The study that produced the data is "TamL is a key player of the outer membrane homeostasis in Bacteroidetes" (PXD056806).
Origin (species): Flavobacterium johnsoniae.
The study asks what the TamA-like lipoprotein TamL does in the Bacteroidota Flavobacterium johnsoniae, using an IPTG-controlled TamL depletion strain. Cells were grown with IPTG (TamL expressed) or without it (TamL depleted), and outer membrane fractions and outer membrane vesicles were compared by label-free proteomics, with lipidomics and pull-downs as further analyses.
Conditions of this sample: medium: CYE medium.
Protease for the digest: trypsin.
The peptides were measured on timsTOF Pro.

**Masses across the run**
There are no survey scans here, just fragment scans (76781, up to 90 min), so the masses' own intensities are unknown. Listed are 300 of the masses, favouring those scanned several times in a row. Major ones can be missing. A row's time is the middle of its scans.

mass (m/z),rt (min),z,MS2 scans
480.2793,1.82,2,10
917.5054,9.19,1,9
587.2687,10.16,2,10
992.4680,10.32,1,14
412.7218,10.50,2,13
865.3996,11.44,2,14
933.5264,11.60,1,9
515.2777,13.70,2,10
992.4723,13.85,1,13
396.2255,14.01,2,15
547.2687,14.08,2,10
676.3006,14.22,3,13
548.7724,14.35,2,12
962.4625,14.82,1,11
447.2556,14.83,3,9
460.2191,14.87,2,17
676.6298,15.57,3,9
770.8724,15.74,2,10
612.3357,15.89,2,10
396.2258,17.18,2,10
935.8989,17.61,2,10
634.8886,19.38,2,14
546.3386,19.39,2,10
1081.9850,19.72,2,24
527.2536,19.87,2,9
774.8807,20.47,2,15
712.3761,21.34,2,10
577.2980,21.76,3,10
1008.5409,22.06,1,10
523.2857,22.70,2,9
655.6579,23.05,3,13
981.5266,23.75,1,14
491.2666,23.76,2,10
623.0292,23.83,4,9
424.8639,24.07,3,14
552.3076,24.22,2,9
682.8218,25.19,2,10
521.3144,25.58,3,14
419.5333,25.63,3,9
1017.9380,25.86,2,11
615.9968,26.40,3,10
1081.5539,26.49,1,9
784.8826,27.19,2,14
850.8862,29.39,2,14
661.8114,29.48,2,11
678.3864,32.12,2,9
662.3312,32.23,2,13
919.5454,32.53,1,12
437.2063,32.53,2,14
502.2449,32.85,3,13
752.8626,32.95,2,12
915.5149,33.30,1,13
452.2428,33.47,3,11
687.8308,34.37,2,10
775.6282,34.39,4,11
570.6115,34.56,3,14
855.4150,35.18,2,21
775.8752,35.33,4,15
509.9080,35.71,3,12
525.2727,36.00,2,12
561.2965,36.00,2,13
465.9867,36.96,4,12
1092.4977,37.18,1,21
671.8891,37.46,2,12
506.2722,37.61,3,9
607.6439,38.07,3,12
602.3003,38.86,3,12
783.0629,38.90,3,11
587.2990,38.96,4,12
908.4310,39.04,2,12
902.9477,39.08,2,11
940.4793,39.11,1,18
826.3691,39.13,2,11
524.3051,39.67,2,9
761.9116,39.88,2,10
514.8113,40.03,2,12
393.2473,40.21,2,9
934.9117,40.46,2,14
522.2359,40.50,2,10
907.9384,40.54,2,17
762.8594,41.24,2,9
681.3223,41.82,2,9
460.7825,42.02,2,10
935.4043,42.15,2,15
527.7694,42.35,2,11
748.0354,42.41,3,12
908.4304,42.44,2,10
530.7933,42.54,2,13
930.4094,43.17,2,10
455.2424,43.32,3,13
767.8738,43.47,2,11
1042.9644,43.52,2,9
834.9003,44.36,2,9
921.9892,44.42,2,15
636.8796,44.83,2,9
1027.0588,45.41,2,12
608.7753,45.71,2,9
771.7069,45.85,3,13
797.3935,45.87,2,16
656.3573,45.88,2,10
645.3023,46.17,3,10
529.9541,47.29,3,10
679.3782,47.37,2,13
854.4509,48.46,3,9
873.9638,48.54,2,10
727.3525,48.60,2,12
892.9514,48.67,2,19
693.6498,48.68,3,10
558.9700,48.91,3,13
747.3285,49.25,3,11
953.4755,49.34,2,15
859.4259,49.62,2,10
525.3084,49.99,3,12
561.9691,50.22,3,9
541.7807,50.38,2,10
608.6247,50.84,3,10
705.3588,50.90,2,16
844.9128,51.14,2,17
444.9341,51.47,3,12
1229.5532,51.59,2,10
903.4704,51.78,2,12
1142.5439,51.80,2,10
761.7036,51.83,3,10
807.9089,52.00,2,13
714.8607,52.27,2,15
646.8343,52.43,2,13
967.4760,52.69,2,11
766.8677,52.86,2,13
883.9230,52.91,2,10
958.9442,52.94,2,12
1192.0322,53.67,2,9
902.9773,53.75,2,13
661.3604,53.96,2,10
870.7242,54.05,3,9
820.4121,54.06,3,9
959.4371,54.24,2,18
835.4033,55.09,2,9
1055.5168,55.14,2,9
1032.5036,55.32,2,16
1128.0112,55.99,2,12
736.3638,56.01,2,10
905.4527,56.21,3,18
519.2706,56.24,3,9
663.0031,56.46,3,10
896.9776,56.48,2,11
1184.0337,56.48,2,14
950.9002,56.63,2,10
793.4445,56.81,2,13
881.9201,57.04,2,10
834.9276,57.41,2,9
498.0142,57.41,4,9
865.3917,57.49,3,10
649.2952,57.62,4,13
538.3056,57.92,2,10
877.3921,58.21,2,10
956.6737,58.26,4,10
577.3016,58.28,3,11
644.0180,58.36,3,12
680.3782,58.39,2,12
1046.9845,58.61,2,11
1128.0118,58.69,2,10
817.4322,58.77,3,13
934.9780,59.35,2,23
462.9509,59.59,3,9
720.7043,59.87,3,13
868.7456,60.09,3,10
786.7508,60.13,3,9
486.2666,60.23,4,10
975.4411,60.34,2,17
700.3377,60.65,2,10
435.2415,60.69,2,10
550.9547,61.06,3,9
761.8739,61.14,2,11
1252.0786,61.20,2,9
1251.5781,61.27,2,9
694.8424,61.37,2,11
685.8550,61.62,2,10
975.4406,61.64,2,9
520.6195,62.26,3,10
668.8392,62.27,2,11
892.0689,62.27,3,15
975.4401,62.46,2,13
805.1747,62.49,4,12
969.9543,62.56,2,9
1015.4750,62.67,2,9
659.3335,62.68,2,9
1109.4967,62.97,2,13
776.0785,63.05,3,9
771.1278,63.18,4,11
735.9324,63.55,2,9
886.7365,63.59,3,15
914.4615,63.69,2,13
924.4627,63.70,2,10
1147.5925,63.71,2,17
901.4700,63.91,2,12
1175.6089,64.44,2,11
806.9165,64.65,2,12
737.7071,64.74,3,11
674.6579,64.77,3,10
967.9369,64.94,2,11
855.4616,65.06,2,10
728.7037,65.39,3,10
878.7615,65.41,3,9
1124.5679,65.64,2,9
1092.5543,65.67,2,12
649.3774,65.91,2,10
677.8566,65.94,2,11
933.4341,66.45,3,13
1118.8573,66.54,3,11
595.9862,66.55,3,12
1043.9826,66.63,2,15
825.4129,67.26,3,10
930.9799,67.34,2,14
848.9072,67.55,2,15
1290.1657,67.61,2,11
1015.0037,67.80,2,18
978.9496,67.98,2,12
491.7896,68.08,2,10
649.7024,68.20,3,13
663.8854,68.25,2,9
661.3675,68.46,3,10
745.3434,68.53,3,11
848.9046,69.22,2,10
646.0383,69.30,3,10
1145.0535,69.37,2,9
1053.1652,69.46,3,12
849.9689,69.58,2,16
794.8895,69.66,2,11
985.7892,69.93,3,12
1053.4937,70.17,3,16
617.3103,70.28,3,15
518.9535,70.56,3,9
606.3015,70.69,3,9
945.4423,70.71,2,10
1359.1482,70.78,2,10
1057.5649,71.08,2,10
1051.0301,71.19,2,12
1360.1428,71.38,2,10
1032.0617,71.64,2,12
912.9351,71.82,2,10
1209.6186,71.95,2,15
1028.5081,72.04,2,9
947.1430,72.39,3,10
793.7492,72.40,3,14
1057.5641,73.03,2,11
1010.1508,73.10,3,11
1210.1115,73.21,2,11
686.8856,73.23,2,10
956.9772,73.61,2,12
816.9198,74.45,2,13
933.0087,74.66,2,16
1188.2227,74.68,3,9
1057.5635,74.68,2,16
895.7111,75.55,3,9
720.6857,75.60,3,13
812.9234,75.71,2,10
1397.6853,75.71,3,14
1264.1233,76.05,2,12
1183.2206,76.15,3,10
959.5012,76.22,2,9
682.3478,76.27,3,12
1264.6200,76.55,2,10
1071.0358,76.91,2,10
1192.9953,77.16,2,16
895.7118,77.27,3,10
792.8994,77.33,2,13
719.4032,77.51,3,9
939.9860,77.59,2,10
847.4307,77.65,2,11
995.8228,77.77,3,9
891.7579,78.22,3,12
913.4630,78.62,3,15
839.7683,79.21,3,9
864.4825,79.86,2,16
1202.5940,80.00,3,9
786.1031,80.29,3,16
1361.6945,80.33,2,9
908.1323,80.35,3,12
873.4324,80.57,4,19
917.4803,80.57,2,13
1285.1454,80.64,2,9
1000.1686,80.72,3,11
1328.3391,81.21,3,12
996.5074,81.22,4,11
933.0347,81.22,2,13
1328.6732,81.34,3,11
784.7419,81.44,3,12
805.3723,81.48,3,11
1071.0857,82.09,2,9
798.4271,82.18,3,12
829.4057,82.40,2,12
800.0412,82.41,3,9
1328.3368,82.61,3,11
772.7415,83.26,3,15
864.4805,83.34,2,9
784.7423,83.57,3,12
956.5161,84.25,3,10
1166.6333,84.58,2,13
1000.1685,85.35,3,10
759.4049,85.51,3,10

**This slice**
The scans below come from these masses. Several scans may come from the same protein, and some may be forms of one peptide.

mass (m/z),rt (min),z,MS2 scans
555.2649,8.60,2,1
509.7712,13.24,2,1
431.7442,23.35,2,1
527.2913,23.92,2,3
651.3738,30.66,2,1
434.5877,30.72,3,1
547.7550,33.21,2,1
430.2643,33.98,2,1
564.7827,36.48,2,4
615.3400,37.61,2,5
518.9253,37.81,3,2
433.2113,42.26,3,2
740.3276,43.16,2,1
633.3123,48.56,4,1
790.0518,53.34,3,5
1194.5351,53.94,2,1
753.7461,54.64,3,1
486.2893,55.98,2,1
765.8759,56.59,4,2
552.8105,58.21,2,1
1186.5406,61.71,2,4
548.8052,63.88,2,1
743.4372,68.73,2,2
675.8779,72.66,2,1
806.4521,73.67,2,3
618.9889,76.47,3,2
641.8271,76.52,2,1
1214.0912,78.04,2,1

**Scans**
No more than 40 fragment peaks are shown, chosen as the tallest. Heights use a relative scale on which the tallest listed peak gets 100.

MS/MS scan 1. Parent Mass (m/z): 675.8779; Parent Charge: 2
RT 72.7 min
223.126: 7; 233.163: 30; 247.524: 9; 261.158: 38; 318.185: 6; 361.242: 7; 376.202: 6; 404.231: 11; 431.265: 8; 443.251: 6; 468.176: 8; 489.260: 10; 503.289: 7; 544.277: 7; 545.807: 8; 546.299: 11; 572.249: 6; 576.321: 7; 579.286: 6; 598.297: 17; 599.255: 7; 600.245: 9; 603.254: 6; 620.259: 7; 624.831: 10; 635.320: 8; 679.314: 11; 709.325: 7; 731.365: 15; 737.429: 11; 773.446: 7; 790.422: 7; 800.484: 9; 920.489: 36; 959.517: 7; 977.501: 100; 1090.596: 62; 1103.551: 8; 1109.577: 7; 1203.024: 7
Sequence: FILGGGSNMLLTK
Probability: 90%
Protein: UDP-N-acetylenolpyruvoylglucosamine reductase (murB, A5FNG4)
Peak annotations:
233.163,a2
261.158,b2
361.242,y3
431.265,b4
489.260,y10(2+)
545.807,y11(2+)
920.489,y9
977.501,y10
1090.596,y11

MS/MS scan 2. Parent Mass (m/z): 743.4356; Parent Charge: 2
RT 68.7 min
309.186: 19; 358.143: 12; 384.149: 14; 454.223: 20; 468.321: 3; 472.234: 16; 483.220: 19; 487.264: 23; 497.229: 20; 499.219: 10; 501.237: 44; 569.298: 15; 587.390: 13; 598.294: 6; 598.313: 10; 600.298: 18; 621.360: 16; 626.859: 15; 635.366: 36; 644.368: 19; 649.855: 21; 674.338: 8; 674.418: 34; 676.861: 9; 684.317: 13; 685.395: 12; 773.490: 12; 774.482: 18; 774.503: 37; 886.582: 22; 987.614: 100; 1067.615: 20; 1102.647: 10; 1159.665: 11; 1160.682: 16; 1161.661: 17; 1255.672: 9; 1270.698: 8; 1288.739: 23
Sequence: VVQGDTIVSVSIIR
Probability: 99%
Protein: peptidylprolyl isomerase (ppiA, Q8KRN3)
Peak annotations:
587.390,y5
600.298,b6
635.366,y12-18(2+)
644.368,y12(2+)
674.418,y6
685.395,y13-17(2+)
773.490,y7
886.582,y8
987.614,y9
1102.647,y10
1159.665,y11
1270.698,y12-17

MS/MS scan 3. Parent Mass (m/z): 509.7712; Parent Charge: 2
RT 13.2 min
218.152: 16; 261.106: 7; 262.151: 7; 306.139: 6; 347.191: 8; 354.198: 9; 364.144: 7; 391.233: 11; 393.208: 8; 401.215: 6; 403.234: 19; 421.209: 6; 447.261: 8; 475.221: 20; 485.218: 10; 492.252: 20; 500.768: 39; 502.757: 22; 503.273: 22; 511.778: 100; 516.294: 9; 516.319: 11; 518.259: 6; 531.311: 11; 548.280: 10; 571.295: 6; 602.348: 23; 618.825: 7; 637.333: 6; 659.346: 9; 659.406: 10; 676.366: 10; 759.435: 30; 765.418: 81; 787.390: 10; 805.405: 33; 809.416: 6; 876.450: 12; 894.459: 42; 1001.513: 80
Sequence: QMDKIVER
Probability: 65%
Protein: Lipoprotein (SAMN05444388_101747, A0A1M5H8S4), if the peptide is right
Peak annotations:
403.234,y3
485.218,b4-18
500.768,parent-18(2+)
516.319,y4
759.435,y6

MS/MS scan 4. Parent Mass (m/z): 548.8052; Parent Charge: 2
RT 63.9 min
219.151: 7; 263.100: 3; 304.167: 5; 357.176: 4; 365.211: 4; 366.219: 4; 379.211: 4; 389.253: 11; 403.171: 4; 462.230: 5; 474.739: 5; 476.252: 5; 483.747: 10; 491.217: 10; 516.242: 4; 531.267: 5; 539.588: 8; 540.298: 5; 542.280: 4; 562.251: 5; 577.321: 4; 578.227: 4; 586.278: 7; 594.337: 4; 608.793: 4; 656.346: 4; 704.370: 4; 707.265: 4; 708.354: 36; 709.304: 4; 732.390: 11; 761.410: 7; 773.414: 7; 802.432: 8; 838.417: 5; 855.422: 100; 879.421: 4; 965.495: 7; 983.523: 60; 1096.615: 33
Sequence: LKFDIDFAK
Probability: 99%
Protein: Topoisomerase-4 subunit A (SAMN05444388_105220, A0A1M5P390)
Peak annotations:
263.100,int(FD)
389.253,b3
462.230,y4-18
483.747,y8-17(2+)
708.354,y6
732.390,b6
855.422,y7
983.523,y8

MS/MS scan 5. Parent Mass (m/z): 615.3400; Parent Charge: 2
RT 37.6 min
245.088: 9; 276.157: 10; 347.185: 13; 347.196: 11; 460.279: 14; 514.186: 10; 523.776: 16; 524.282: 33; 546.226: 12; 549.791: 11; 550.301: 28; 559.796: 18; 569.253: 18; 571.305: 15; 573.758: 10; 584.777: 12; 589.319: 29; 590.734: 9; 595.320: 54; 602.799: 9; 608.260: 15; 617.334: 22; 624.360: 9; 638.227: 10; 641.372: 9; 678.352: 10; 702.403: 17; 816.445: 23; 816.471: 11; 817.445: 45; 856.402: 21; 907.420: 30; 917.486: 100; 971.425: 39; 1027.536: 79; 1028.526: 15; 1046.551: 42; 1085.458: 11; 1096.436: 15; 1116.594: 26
Sequence: LAQTNLEIAEK
Probability: 99%
Protein: Outer membrane efflux protein (Fjoh_1671, A5FJB2)
Peak annotations:
276.157,y2
347.196,y3
460.279,y4
549.791,y10-18(2+)
571.305,y5-18
589.319,y5
641.372,b6
702.403,y6
816.445,y7
917.486,y8
1027.536,y9-18
1028.526,y9-17
1116.594,y10

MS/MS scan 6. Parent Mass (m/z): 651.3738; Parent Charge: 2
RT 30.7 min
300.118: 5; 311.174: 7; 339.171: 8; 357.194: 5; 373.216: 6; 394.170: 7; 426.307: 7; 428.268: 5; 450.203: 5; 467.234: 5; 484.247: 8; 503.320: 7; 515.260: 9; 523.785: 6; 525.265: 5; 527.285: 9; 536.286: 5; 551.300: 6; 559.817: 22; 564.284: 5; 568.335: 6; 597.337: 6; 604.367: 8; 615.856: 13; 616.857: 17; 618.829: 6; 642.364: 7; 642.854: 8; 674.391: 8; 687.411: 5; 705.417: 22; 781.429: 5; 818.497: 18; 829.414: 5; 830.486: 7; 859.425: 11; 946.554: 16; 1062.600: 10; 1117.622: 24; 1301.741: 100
Sequence: ALGNQLTTDKLK
Probability: 99%
Protein: Topoisomerase-4 subunit A (SAMN05444388_105220, A0A1M5P390)
Peak annotations:
339.171,b4-17
484.247,b5
503.320,y4
597.337,b6
604.367,y5
615.856,y11(2+)
642.364,parent-18(2+)
642.854,parent-17(2+)
687.411,y6-18
705.417,y6
781.429,b8-18
818.497,y7
946.554,y8
1117.622,y10
1301.741,parent

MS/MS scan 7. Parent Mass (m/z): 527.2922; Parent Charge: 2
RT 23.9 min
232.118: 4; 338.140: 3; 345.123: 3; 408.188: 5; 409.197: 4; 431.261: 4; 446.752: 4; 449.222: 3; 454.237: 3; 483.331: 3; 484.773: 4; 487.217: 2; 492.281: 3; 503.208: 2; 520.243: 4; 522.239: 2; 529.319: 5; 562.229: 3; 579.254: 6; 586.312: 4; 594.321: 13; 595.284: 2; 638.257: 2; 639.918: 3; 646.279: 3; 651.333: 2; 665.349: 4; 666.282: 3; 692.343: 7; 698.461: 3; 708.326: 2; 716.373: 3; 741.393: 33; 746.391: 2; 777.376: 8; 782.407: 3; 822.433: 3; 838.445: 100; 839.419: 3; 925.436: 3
Sequence: SKPFYNGLK
Probability: 99%
Protein: peptidylprolyl isomerase (ppiA, Q8KRN3)
Peak annotations:
408.188,int(PFY)
431.261,y4
454.237,b8(2+)
579.254,int(PFYNG)
594.321,y5
692.343,int(PFYNGL)
741.393,y6
838.445,y7

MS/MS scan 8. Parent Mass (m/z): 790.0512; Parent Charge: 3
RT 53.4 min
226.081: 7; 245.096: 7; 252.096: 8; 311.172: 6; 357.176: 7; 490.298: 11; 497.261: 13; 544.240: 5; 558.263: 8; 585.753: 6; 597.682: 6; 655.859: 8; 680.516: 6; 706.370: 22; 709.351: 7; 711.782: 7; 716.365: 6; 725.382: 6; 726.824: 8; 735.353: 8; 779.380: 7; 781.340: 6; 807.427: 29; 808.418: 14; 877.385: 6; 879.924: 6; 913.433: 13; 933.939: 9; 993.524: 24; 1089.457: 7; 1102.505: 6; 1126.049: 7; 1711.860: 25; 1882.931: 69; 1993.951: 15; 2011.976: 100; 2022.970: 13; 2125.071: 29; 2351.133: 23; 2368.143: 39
Sequence: ENIEGNYTHFGISVTTDASGKK
Probability: 90%
Protein: Uncharacterized conserved protein YkwD, contains CAP (CSP/antigen 5/PR1) domain (SAMN05444388_10210, A0A1M6XVB7)
Peak annotations:
226.081,b2-18
357.176,b3
490.298,y5
497.261,y10(2+)
655.859,y13(2+)
706.370,y7
807.427,y8
993.524,y10
1102.505,b21-18(2+)
1711.860,y16
1882.931,y18
1993.951,y19-18
2011.976,y19
2125.071,y20
2368.143,parent

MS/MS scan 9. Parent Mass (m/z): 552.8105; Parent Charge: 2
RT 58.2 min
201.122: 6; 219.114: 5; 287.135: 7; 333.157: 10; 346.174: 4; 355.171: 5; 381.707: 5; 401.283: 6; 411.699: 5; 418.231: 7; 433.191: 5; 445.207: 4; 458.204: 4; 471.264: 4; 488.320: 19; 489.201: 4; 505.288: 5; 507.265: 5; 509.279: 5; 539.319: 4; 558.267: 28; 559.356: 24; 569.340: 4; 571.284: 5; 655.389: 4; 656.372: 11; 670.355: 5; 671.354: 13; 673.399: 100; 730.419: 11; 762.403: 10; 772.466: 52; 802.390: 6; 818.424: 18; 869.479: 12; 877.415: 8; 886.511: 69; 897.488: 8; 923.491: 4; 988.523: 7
Sequence: AFNVNASLIR
Probability: 99%
Protein: Transcriptional regulator (BKM63_10570, A0A1J7BTN7)
Peak annotations:
201.122,int(SL)
219.114,b2
333.157,b3
401.283,y3
488.320,y4
559.356,y5
655.389,y6-18
656.372,y6-17
673.399,y6
772.466,y7
869.479,y8-17
886.511,y8

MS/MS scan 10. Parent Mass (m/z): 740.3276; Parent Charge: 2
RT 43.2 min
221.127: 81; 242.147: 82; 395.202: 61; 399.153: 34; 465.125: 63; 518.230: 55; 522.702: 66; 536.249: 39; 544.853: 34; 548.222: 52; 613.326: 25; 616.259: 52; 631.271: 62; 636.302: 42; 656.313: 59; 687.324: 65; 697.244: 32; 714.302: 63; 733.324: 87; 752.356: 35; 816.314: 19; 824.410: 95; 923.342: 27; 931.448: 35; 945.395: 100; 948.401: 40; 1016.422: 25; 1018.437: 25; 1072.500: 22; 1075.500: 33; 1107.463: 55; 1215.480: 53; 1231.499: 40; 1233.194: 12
Sequence: TFTNAEC[Carbamidomethyl]NFGYR
Probability: 90%
Protein: UDP-N-acetylenolpyruvoylglucosamine reductase (murB, A5FNG4)
Peak annotations:
221.127,a2
395.202,y3
616.259,y10(2+)
656.313,y5
1016.422,y8

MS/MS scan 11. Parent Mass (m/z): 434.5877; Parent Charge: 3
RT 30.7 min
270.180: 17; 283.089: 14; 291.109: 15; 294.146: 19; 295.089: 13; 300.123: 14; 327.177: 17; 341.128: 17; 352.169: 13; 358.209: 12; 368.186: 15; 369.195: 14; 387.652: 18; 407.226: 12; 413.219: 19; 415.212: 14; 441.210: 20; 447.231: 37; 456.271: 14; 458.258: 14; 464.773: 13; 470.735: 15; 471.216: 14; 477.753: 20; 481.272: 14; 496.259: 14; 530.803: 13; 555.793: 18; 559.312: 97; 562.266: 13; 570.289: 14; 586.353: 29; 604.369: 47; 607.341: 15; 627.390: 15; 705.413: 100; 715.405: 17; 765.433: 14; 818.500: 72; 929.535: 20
Same neutral mass as scan 6, in a different charge state and at about the same time. The peaks in common include that scan's y5, y6 and y7.
Sequence: ALGNQLTTDKLK
Probability: 90%
Protein: Topoisomerase-4 subunit A (SAMN05444388_105220, A0A1M5P390)
Peak annotations:
458.258,int(TDKL)
464.773,y8-18(2+)
530.803,y9(2+)
559.312,y10(2+)
586.353,y5-18
604.369,y5
607.341,y11-17(2+)
705.413,y6
818.500,y7
929.535,y8-17

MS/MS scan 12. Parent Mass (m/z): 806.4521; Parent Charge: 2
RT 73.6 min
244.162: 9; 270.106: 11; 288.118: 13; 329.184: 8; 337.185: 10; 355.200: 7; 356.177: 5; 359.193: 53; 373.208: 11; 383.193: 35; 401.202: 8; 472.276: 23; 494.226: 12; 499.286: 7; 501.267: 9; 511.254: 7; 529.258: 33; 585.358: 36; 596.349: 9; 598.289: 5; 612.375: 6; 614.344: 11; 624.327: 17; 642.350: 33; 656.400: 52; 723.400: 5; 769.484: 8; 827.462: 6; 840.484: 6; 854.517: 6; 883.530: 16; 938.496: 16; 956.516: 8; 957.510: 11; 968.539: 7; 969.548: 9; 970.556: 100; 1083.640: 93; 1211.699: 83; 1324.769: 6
Sequence: EASIQISNIALIDPK
Probability: 99%
Protein: Large ribosomal subunit protein uL24 (rplX, A5FMY9)
Peak annotations:
244.162,y2
270.106,b3-18
288.118,b3
329.184,int(SIQ)
359.193,y3
373.208,a4
383.193,b4-18
401.202,b4
472.276,y4
501.267,a5
511.254,b5-18
529.258,b5
585.358,y5
624.327,b6-18
642.350,b6
656.400,y6
769.484,y7
883.530,y8
938.496,b9-18
956.516,b9
970.556,y9
1083.640,y10
1211.699,y11
1324.769,y12

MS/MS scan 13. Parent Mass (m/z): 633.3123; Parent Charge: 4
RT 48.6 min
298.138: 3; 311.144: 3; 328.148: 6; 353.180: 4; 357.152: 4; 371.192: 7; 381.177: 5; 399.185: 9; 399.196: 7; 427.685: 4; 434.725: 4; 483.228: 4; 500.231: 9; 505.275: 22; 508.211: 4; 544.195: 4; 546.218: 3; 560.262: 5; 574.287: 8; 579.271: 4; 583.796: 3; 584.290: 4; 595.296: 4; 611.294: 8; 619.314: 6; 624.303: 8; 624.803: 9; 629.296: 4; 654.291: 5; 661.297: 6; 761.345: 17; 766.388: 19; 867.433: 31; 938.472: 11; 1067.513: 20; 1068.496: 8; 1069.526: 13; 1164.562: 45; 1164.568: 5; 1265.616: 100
Sequence: FVSPDNTQFISDIPTEKGSYER
Probability: 55%
Protein: TonB-dependent receptor plug domain-containing protein (BKM63_00125, A0A1J7CVL4), if the peptide is right
Peak annotations:
624.303,y16(3+)
761.345,b7
1265.616,parent(2+)

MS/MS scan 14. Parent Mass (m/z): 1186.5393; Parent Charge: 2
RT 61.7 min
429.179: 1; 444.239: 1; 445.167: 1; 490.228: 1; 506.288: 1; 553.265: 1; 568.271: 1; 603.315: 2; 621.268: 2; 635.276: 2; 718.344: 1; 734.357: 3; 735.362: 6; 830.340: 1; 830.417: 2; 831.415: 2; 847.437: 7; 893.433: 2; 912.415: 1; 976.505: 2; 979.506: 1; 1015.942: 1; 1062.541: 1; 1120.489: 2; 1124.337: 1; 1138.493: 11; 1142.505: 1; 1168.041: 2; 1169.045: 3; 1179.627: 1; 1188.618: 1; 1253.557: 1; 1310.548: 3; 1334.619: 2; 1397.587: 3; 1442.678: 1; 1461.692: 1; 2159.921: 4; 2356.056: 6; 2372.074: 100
Sequence: VIENFMIQSGDPEGTGSGDAGYK
Probability: 90%
Protein: peptidylprolyl isomerase (ppiA, Q8KRN3)
Peak annotations:
553.265,y5
603.315,b5
734.357,b6
830.417,b7-17
847.437,b7
912.415,y10
1015.942,y20(2+)
1062.541,b9
1120.489,y12-18
1138.493,y12
1310.548,y14
1397.587,y15
1442.678,b13-18
2159.921,y21
2372.074,parent

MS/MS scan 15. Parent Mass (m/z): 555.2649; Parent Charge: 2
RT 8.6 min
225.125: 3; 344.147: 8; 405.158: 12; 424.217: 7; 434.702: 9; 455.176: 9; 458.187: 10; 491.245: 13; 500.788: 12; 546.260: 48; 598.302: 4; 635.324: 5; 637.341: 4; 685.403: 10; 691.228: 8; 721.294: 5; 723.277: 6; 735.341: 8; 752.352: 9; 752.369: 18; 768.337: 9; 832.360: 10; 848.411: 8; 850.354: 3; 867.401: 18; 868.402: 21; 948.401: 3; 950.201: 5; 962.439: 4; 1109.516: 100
Sequence: ELDDGRYNK
Probability: 99%
Protein: Topoisomerase-4 subunit A (SAMN05444388_105220, A0A1M5P390)
Peak annotations:
225.125,b2-18
344.147,int(LDD)
424.217,y3
455.176,b4-18
546.260,parent-18(2+)
637.341,y5
735.341,y6-17
752.369,y6
832.360,b7-17
850.354,y7-17
867.401,y7
1109.516,parent

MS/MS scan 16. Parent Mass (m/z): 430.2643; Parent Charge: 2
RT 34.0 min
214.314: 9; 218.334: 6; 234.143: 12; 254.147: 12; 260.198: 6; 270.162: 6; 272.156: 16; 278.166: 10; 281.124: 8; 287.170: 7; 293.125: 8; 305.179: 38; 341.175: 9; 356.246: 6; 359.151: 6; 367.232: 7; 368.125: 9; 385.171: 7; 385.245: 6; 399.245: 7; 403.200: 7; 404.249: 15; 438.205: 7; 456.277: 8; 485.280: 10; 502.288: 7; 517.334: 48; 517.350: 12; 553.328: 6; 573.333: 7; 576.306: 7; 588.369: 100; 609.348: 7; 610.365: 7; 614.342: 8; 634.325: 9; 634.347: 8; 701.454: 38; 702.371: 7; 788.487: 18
Sequence: ASLAIVASK
Probability: 99%
Protein: Outer membrane efflux protein (Fjoh_1671, A5FJB2)
Peak annotations:
234.143,y2
254.147,b3-18
272.156,b3
287.170,y3-18
305.179,y3
385.245,int(SLAI)
404.249,y4
456.277,b5
517.334,y5
588.369,y6
701.454,y7
788.487,y8

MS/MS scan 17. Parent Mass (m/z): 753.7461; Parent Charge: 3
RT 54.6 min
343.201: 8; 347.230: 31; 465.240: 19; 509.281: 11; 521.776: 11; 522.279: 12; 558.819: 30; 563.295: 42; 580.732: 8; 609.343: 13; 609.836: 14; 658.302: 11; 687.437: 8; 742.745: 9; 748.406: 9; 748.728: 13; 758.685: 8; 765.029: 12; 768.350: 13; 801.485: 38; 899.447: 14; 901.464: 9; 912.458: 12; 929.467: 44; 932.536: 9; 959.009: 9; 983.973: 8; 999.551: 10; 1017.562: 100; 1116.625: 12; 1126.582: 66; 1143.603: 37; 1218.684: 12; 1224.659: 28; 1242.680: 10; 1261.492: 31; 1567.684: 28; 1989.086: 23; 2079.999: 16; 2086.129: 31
Sequence: ATVATDKQNITVSENNLLISK
Probability: 90%
Protein: Outer membrane efflux protein (Fjoh_1671, A5FJB2)
Peak annotations:
343.201,b4
347.230,y3
465.240,b9(2+)
509.281,y9(2+)
521.776,b10(2+)
522.279,b10(2+) M+1
558.819,y10(2+)
563.295,b11-18(2+)
609.343,y11(2+)
687.437,y6
801.485,y7
912.458,b9-17
929.467,b9
959.009,y17(2+)
999.551,y9-18
1017.562,y9
1116.625,y10
1126.582,b11-17
1143.603,b11
1224.659,b12-18
1242.680,b12

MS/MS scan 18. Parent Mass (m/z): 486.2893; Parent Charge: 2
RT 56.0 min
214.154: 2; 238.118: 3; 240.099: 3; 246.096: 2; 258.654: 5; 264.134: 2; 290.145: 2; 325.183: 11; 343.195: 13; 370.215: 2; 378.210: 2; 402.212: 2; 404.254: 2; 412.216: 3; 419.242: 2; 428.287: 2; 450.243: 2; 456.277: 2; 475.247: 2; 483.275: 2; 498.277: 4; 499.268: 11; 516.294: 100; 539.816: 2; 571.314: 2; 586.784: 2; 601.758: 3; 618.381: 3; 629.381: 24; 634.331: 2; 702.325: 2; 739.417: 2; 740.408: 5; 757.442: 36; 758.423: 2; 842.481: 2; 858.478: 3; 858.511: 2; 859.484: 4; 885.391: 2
Sequence: LTQIPMIR
Probability: 99%
Protein: Topoisomerase-4 subunit A (SAMN05444388_105220, A0A1M5P390)
Peak annotations:
258.654,y4(2+)
325.183,b3-18
343.195,b3
402.212,y3-17
419.242,y3
428.287,a4
456.277,b4
499.268,y4-17
516.294,y4
629.381,y5
740.408,y6-17
757.442,y6
858.478,y7

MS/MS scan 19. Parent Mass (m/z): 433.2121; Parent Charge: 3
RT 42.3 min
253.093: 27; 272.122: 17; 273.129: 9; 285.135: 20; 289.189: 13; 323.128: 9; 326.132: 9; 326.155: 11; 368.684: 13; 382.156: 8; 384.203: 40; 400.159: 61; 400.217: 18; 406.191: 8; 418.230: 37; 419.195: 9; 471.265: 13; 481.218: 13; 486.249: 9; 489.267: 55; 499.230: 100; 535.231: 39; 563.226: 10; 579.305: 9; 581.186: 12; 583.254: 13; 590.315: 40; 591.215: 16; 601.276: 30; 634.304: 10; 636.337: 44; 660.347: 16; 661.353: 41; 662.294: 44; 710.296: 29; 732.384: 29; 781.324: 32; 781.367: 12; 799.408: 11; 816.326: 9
Sequence: VFHDYFAEAAK
Probability: 99%
Protein: peptidylprolyl isomerase (ppiA, Q8KRN3)
Peak annotations:
253.093,int(HD)
285.135,int(FH)
289.189,y3
384.203,b3
400.217,y4-18
418.230,y4
419.195,int(FAEA)
481.218,b4-18
489.267,y5
499.230,b4
563.226,int(FHDY)
636.337,y6
662.294,b5
799.408,y7

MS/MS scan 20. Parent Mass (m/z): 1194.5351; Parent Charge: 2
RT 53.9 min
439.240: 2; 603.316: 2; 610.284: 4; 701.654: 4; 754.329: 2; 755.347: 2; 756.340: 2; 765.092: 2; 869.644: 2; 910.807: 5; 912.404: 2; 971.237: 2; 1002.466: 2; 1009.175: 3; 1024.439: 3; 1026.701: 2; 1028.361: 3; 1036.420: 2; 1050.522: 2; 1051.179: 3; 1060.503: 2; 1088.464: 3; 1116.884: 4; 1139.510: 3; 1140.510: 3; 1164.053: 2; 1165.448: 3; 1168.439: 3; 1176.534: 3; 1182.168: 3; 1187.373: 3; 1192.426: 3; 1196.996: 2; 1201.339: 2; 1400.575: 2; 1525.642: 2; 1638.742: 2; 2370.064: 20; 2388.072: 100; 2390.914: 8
Sequence: VIENFM[Oxidation]IQSGDPEGTGSGDAGYK
Probability: 90%
Protein: peptidylprolyl isomerase (ppiA, Q8KRN3)
Peak annotations:
603.316,b5
610.284,y6
754.329,y8
912.404,y10
1024.439,y11-17
1060.503,b9-18
1088.464,y21(2+)
1525.642,y16
1638.742,y17
2388.072,parent

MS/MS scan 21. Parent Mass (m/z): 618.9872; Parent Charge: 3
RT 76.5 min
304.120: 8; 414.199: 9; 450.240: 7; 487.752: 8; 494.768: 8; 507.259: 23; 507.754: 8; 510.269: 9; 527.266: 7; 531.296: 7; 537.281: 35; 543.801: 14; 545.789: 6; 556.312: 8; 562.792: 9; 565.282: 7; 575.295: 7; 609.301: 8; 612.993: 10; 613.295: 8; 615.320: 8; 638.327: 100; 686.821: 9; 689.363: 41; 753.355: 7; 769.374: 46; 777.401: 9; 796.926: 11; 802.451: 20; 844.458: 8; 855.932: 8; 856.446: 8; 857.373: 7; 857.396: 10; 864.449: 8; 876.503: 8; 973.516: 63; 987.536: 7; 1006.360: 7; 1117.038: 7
Sequence: KNAFVEIGNLMTSFQR
Probability: 90%
Protein: Uncharacterized membrane protein YccC (SAMN05444388_105274, A0A1M5P8F5)
Peak annotations:
414.199,int(EIGN)
450.240,y3
527.266,y9(2+)
537.281,y4
543.801,b10(2+)
575.295,y10-17(2+)
612.993,parent-18(3+)
638.327,y5
689.363,b6
769.374,y6
802.451,b7
864.449,y7-18
973.516,b9

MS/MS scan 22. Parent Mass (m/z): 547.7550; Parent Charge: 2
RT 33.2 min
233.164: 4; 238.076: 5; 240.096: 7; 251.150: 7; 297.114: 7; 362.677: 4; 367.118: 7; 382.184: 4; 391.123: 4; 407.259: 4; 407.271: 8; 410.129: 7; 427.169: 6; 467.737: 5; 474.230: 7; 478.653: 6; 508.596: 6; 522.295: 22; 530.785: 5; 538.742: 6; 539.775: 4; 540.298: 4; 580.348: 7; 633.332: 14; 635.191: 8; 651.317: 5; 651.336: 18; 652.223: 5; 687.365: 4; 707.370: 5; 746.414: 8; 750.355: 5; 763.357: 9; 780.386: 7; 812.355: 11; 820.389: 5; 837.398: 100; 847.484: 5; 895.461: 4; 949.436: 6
Sequence: EQGEEDFLK
Probability: 99%
Protein: Lipoprotein (SAMN05444388_101747, A0A1M5H8S4)
Peak annotations:
240.096,b2-18
297.114,b3-18
382.184,y6-17(2+)
407.271,y3
474.230,y8-18(2+)
522.295,y4
538.742,parent-18(2+)
633.332,y5-18
651.336,y5
763.357,y6-17
780.386,y6
820.389,y7-17
837.398,y7

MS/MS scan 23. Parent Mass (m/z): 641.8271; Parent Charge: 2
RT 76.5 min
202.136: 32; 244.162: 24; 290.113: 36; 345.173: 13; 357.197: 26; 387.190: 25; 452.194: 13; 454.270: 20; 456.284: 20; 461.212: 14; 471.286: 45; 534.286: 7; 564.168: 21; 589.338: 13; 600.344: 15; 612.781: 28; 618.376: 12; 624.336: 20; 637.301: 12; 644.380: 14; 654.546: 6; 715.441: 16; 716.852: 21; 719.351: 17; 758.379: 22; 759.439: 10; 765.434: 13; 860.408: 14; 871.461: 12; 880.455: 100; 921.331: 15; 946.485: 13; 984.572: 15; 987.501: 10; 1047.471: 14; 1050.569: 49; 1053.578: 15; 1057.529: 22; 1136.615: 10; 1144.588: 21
Sequence: MTGIDFFPNLK
Probability: 99%
Protein: Endonuclease (BKM63_08150, A0A1J7BW19)
Peak annotations:
290.113,b3
454.270,y4-17
471.286,y4
765.434,y6
880.455,y7
1050.569,y9

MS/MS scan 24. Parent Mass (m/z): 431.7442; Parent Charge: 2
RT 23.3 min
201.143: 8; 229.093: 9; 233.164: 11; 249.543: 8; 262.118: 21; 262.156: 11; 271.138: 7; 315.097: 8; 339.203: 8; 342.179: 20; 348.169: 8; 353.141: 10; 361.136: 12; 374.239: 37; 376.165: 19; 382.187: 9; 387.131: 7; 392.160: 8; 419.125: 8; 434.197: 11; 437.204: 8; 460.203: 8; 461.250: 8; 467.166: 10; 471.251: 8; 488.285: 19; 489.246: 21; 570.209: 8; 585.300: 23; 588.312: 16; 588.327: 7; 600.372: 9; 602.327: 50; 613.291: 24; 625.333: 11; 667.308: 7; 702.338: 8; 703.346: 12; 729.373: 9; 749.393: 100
Sequence: IFNNINK
Probability: 45%
Could also be: LFNNLNK, 45%
These differ only by I and L, which have the same mass.
Protein: Lipoprotein (SAMN05444388_101747, A0A1M5H8S4)
Peak annotations (first sequence):
229.093,int(NN)
233.164,a2
262.118,int(FN)
342.179,int(NNI)
374.239,y3
461.250,a4
471.251,y4-17
488.285,y4
489.246,b4
585.300,b5-17
602.327,b5
749.393,y6

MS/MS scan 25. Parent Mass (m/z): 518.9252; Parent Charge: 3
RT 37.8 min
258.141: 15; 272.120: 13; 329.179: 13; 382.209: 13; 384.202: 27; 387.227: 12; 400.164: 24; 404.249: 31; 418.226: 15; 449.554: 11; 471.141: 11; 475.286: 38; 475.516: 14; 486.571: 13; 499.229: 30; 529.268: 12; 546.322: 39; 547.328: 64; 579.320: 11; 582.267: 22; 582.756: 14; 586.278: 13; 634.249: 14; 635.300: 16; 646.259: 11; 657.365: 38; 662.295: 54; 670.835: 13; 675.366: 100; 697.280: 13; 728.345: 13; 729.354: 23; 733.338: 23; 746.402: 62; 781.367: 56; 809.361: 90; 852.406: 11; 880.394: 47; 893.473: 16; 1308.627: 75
Against scan 19, the neutral mass is about 257.14 Da heavier. The peaks in common include that scan's b3, b4 and b5. Moved by the same mass: scan 19's y3 to 546.322 (y5 here), y4 to 675.366 (y6 here), y5 to 746.402 (y7 here), y6 to 893.473 (y8 here).
Sequence: VFHDYFAEAAKEK
Probability: 99%
Protein: peptidylprolyl isomerase (ppiA, Q8KRN3)
Peak annotations:
258.141,y2-18
329.179,y6-18(2+)
384.202,b3
387.227,y3-17
404.249,y3
475.286,y4
499.229,b4
546.322,y5
586.278,y10(2+)
662.295,b5
675.366,y6
728.345,y12(2+)
746.402,y7
781.367,a6
809.361,b6
852.406,a7
880.394,b7
893.473,y8
1308.627,y11

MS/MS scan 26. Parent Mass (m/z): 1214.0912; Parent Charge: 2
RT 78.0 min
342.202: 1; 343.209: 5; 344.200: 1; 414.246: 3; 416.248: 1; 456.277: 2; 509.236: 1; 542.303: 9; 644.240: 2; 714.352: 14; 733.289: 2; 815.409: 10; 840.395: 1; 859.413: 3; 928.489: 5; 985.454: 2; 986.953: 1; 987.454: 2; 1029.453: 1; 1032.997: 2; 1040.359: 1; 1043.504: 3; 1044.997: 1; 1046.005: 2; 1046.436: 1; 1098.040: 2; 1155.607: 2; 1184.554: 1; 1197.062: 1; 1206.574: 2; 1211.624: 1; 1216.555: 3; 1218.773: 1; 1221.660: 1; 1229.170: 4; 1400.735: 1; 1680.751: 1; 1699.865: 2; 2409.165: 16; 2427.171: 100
Sequence: DLLIDC[Carbamidomethyl]QGNWGNILTGDGAAAPR
Probability: 90%
Protein: Topoisomerase-4 subunit A (SAMN05444388_105220, A0A1M5P390)
Peak annotations:
342.202,b3
343.209,y3
414.246,y4
542.303,y6
714.352,y8
815.409,y9
840.395,b7-18
928.489,y10
986.953,y19(2+)
987.454,y19(2+) M+1
1029.453,b9
1043.504,y20(2+)
1155.607,y12
2427.171,parent

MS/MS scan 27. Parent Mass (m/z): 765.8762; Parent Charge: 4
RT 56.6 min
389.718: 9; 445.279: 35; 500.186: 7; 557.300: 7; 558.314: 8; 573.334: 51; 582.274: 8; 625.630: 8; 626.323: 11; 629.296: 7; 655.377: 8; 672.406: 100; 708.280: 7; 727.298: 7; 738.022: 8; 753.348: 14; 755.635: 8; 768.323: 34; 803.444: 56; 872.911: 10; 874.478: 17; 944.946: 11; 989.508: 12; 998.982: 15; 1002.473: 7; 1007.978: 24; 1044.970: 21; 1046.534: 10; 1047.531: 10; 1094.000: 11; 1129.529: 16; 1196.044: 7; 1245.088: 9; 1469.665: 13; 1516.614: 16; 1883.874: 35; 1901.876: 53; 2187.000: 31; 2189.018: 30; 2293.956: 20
Sequence: VANVVGHTMQYHPHGDASIGDAMVQIGQK
Probability: 90%
Protein: Topoisomerase-4 subunit A (SAMN05444388_105220, A0A1M5P390)
Peak annotations:
389.718,b8(2+)
445.279,y4
573.334,y5
655.377,y6-17
672.406,y6
753.348,b22(3+)
803.444,y7
874.478,y8
989.508,y9
998.982,b19-18(2+)
1007.978,b19(2+)
1046.534,y10
1047.531,y10 M+1
1094.000,b21(2+)
1129.529,b22(2+)
1883.874,b18-18
1901.876,b18
2187.000,b21

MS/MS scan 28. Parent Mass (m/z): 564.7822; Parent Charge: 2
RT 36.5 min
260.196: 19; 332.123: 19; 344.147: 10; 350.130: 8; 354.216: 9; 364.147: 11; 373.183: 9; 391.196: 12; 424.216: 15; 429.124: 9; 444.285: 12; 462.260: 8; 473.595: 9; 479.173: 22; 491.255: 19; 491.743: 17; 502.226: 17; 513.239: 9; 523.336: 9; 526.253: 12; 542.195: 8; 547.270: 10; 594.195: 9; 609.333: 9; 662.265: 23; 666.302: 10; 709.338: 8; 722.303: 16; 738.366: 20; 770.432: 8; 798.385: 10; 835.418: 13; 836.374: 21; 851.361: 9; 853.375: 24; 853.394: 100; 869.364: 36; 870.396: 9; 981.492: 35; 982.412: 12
Sequence: FKDEFSDLK
Probability: 99%
Protein: peptidylprolyl isomerase (ppiA, Q8KRN3)
Peak annotations:
260.196,y2
373.183,b3-18
391.196,b3
462.260,y4
491.255,y8(2+)
502.226,b4-18
609.333,y5
738.366,y6
836.374,y7-17
851.361,b7-18
853.394,y7
869.364,b7
981.492,y8

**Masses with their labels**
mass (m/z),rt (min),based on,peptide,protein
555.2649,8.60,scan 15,ELDDGRYNK,Topoisomerase-4 subunit A (A0A1M5P390)
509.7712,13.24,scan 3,QMDKIVER (uncertain),"Lipoprotein (A0A1M5H8S4), if the peptide is right"
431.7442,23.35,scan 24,IFNNINK (I or L uncertain),Lipoprotein (A0A1M5H8S4)
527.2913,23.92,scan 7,SKPFYNGLK,ppiA
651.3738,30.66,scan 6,ALGNQLTTDKLK,Topoisomerase-4 subunit A (A0A1M5P390)
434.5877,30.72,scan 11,ALGNQLTTDKLK,Topoisomerase-4 subunit A (A0A1M5P390)
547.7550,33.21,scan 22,EQGEEDFLK,Lipoprotein (A0A1M5H8S4)
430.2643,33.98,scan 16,ASLAIVASK,Outer membrane efflux protein (A5FJB2)
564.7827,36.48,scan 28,FKDEFSDLK,ppiA
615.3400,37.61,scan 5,LAQTNLEIAEK,Outer membrane efflux protein (A5FJB2)
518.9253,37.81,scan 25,VFHDYFAEAAKEK,ppiA
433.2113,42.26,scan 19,VFHDYFAEAAK,ppiA
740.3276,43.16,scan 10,TFTNAEC[Carbamidomethyl]NFGYR,murB
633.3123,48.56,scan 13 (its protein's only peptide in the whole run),FVSPDNTQFISDIPTEKGSYER (uncertain),"TonB-dependent receptor plug domain-containing protein (A0A1J7CVL4), if the peptide is right (rests on one peptide)"
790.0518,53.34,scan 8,ENIEGNYTHFGISVTTDASGKK,"Uncharacterized conserved protein YkwD, contains CAP (CSP/antigen 5/PR1) domain (A0A1M6XVB7)"
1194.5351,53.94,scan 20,VIENFM[Oxidation]IQSGDPEGTGSGDAGYK,ppiA
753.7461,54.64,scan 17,ATVATDKQNITVSENNLLISK,Outer membrane efflux protein (A5FJB2)
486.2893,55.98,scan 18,LTQIPMIR,Topoisomerase-4 subunit A (A0A1M5P390)
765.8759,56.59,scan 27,VANVVGHTMQYHPHGDASIGDAMVQIGQK,Topoisomerase-4 subunit A (A0A1M5P390)
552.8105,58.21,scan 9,AFNVNASLIR,Transcriptional regulator (A0A1J7BTN7)
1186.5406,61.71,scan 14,VIENFMIQSGDPEGTGSGDAGYK,ppiA
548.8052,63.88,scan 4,LKFDIDFAK,Topoisomerase-4 subunit A (A0A1M5P390)
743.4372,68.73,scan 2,VVQGDTIVSVSIIR,ppiA
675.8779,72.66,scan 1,FILGGGSNMLLTK,murB
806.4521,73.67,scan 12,EASIQISNIALIDPK,rplX
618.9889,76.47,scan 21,KNAFVEIGNLMTSFQR,Uncharacterized membrane protein YccC (A0A1M5P8F5)
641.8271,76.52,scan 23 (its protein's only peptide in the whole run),MTGIDFFPNLK,Endonuclease (A0A1J7BW19) (rests on one peptide)
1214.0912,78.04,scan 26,DLLIDC[Carbamidomethyl]QGNWGNILTGDGAAAPR,Topoisomerase-4 subunit A (A0A1M5P390)

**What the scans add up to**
- Scans 1 and 10: 2 peptides of UDP-N-acetylenolpyruvoylglucosamine reductase (murB, A5FNG4). These scans cover residues 46-58 and 151-162 of its 337 residues.
- Scans 2, 7, 14, 19, 20, 25 and 28: 6 peptides of peptidylprolyl isomerase (ppiA, Q8KRN3). These scans cover residues 73-81, 85-116, 169-182 and 195-207 of its 357 residues.
- Scans 4, 6, 11, 15, 18, 26 and 27: 6 peptides of Topoisomerase-4 subunit A (SAMN05444388_105220, A0A1M5P390). These scans cover residues 103-163, 453-460, 666-674 and 851-862 of its 906 residues.
- Scans 5, 16 and 17: 3 peptides of Outer membrane efflux protein (Fjoh_1671, A5FJB2). These scans cover residues 121-129, 193-213 and 263-273 of its 461 residues.
- Scans 22 and 24: 2 peptides of Lipoprotein (SAMN05444388_101747, A0A1M5H8S4). These scans cover residues 39-45 and 171-179 of its 202 residues. Scan 3 may belong here too.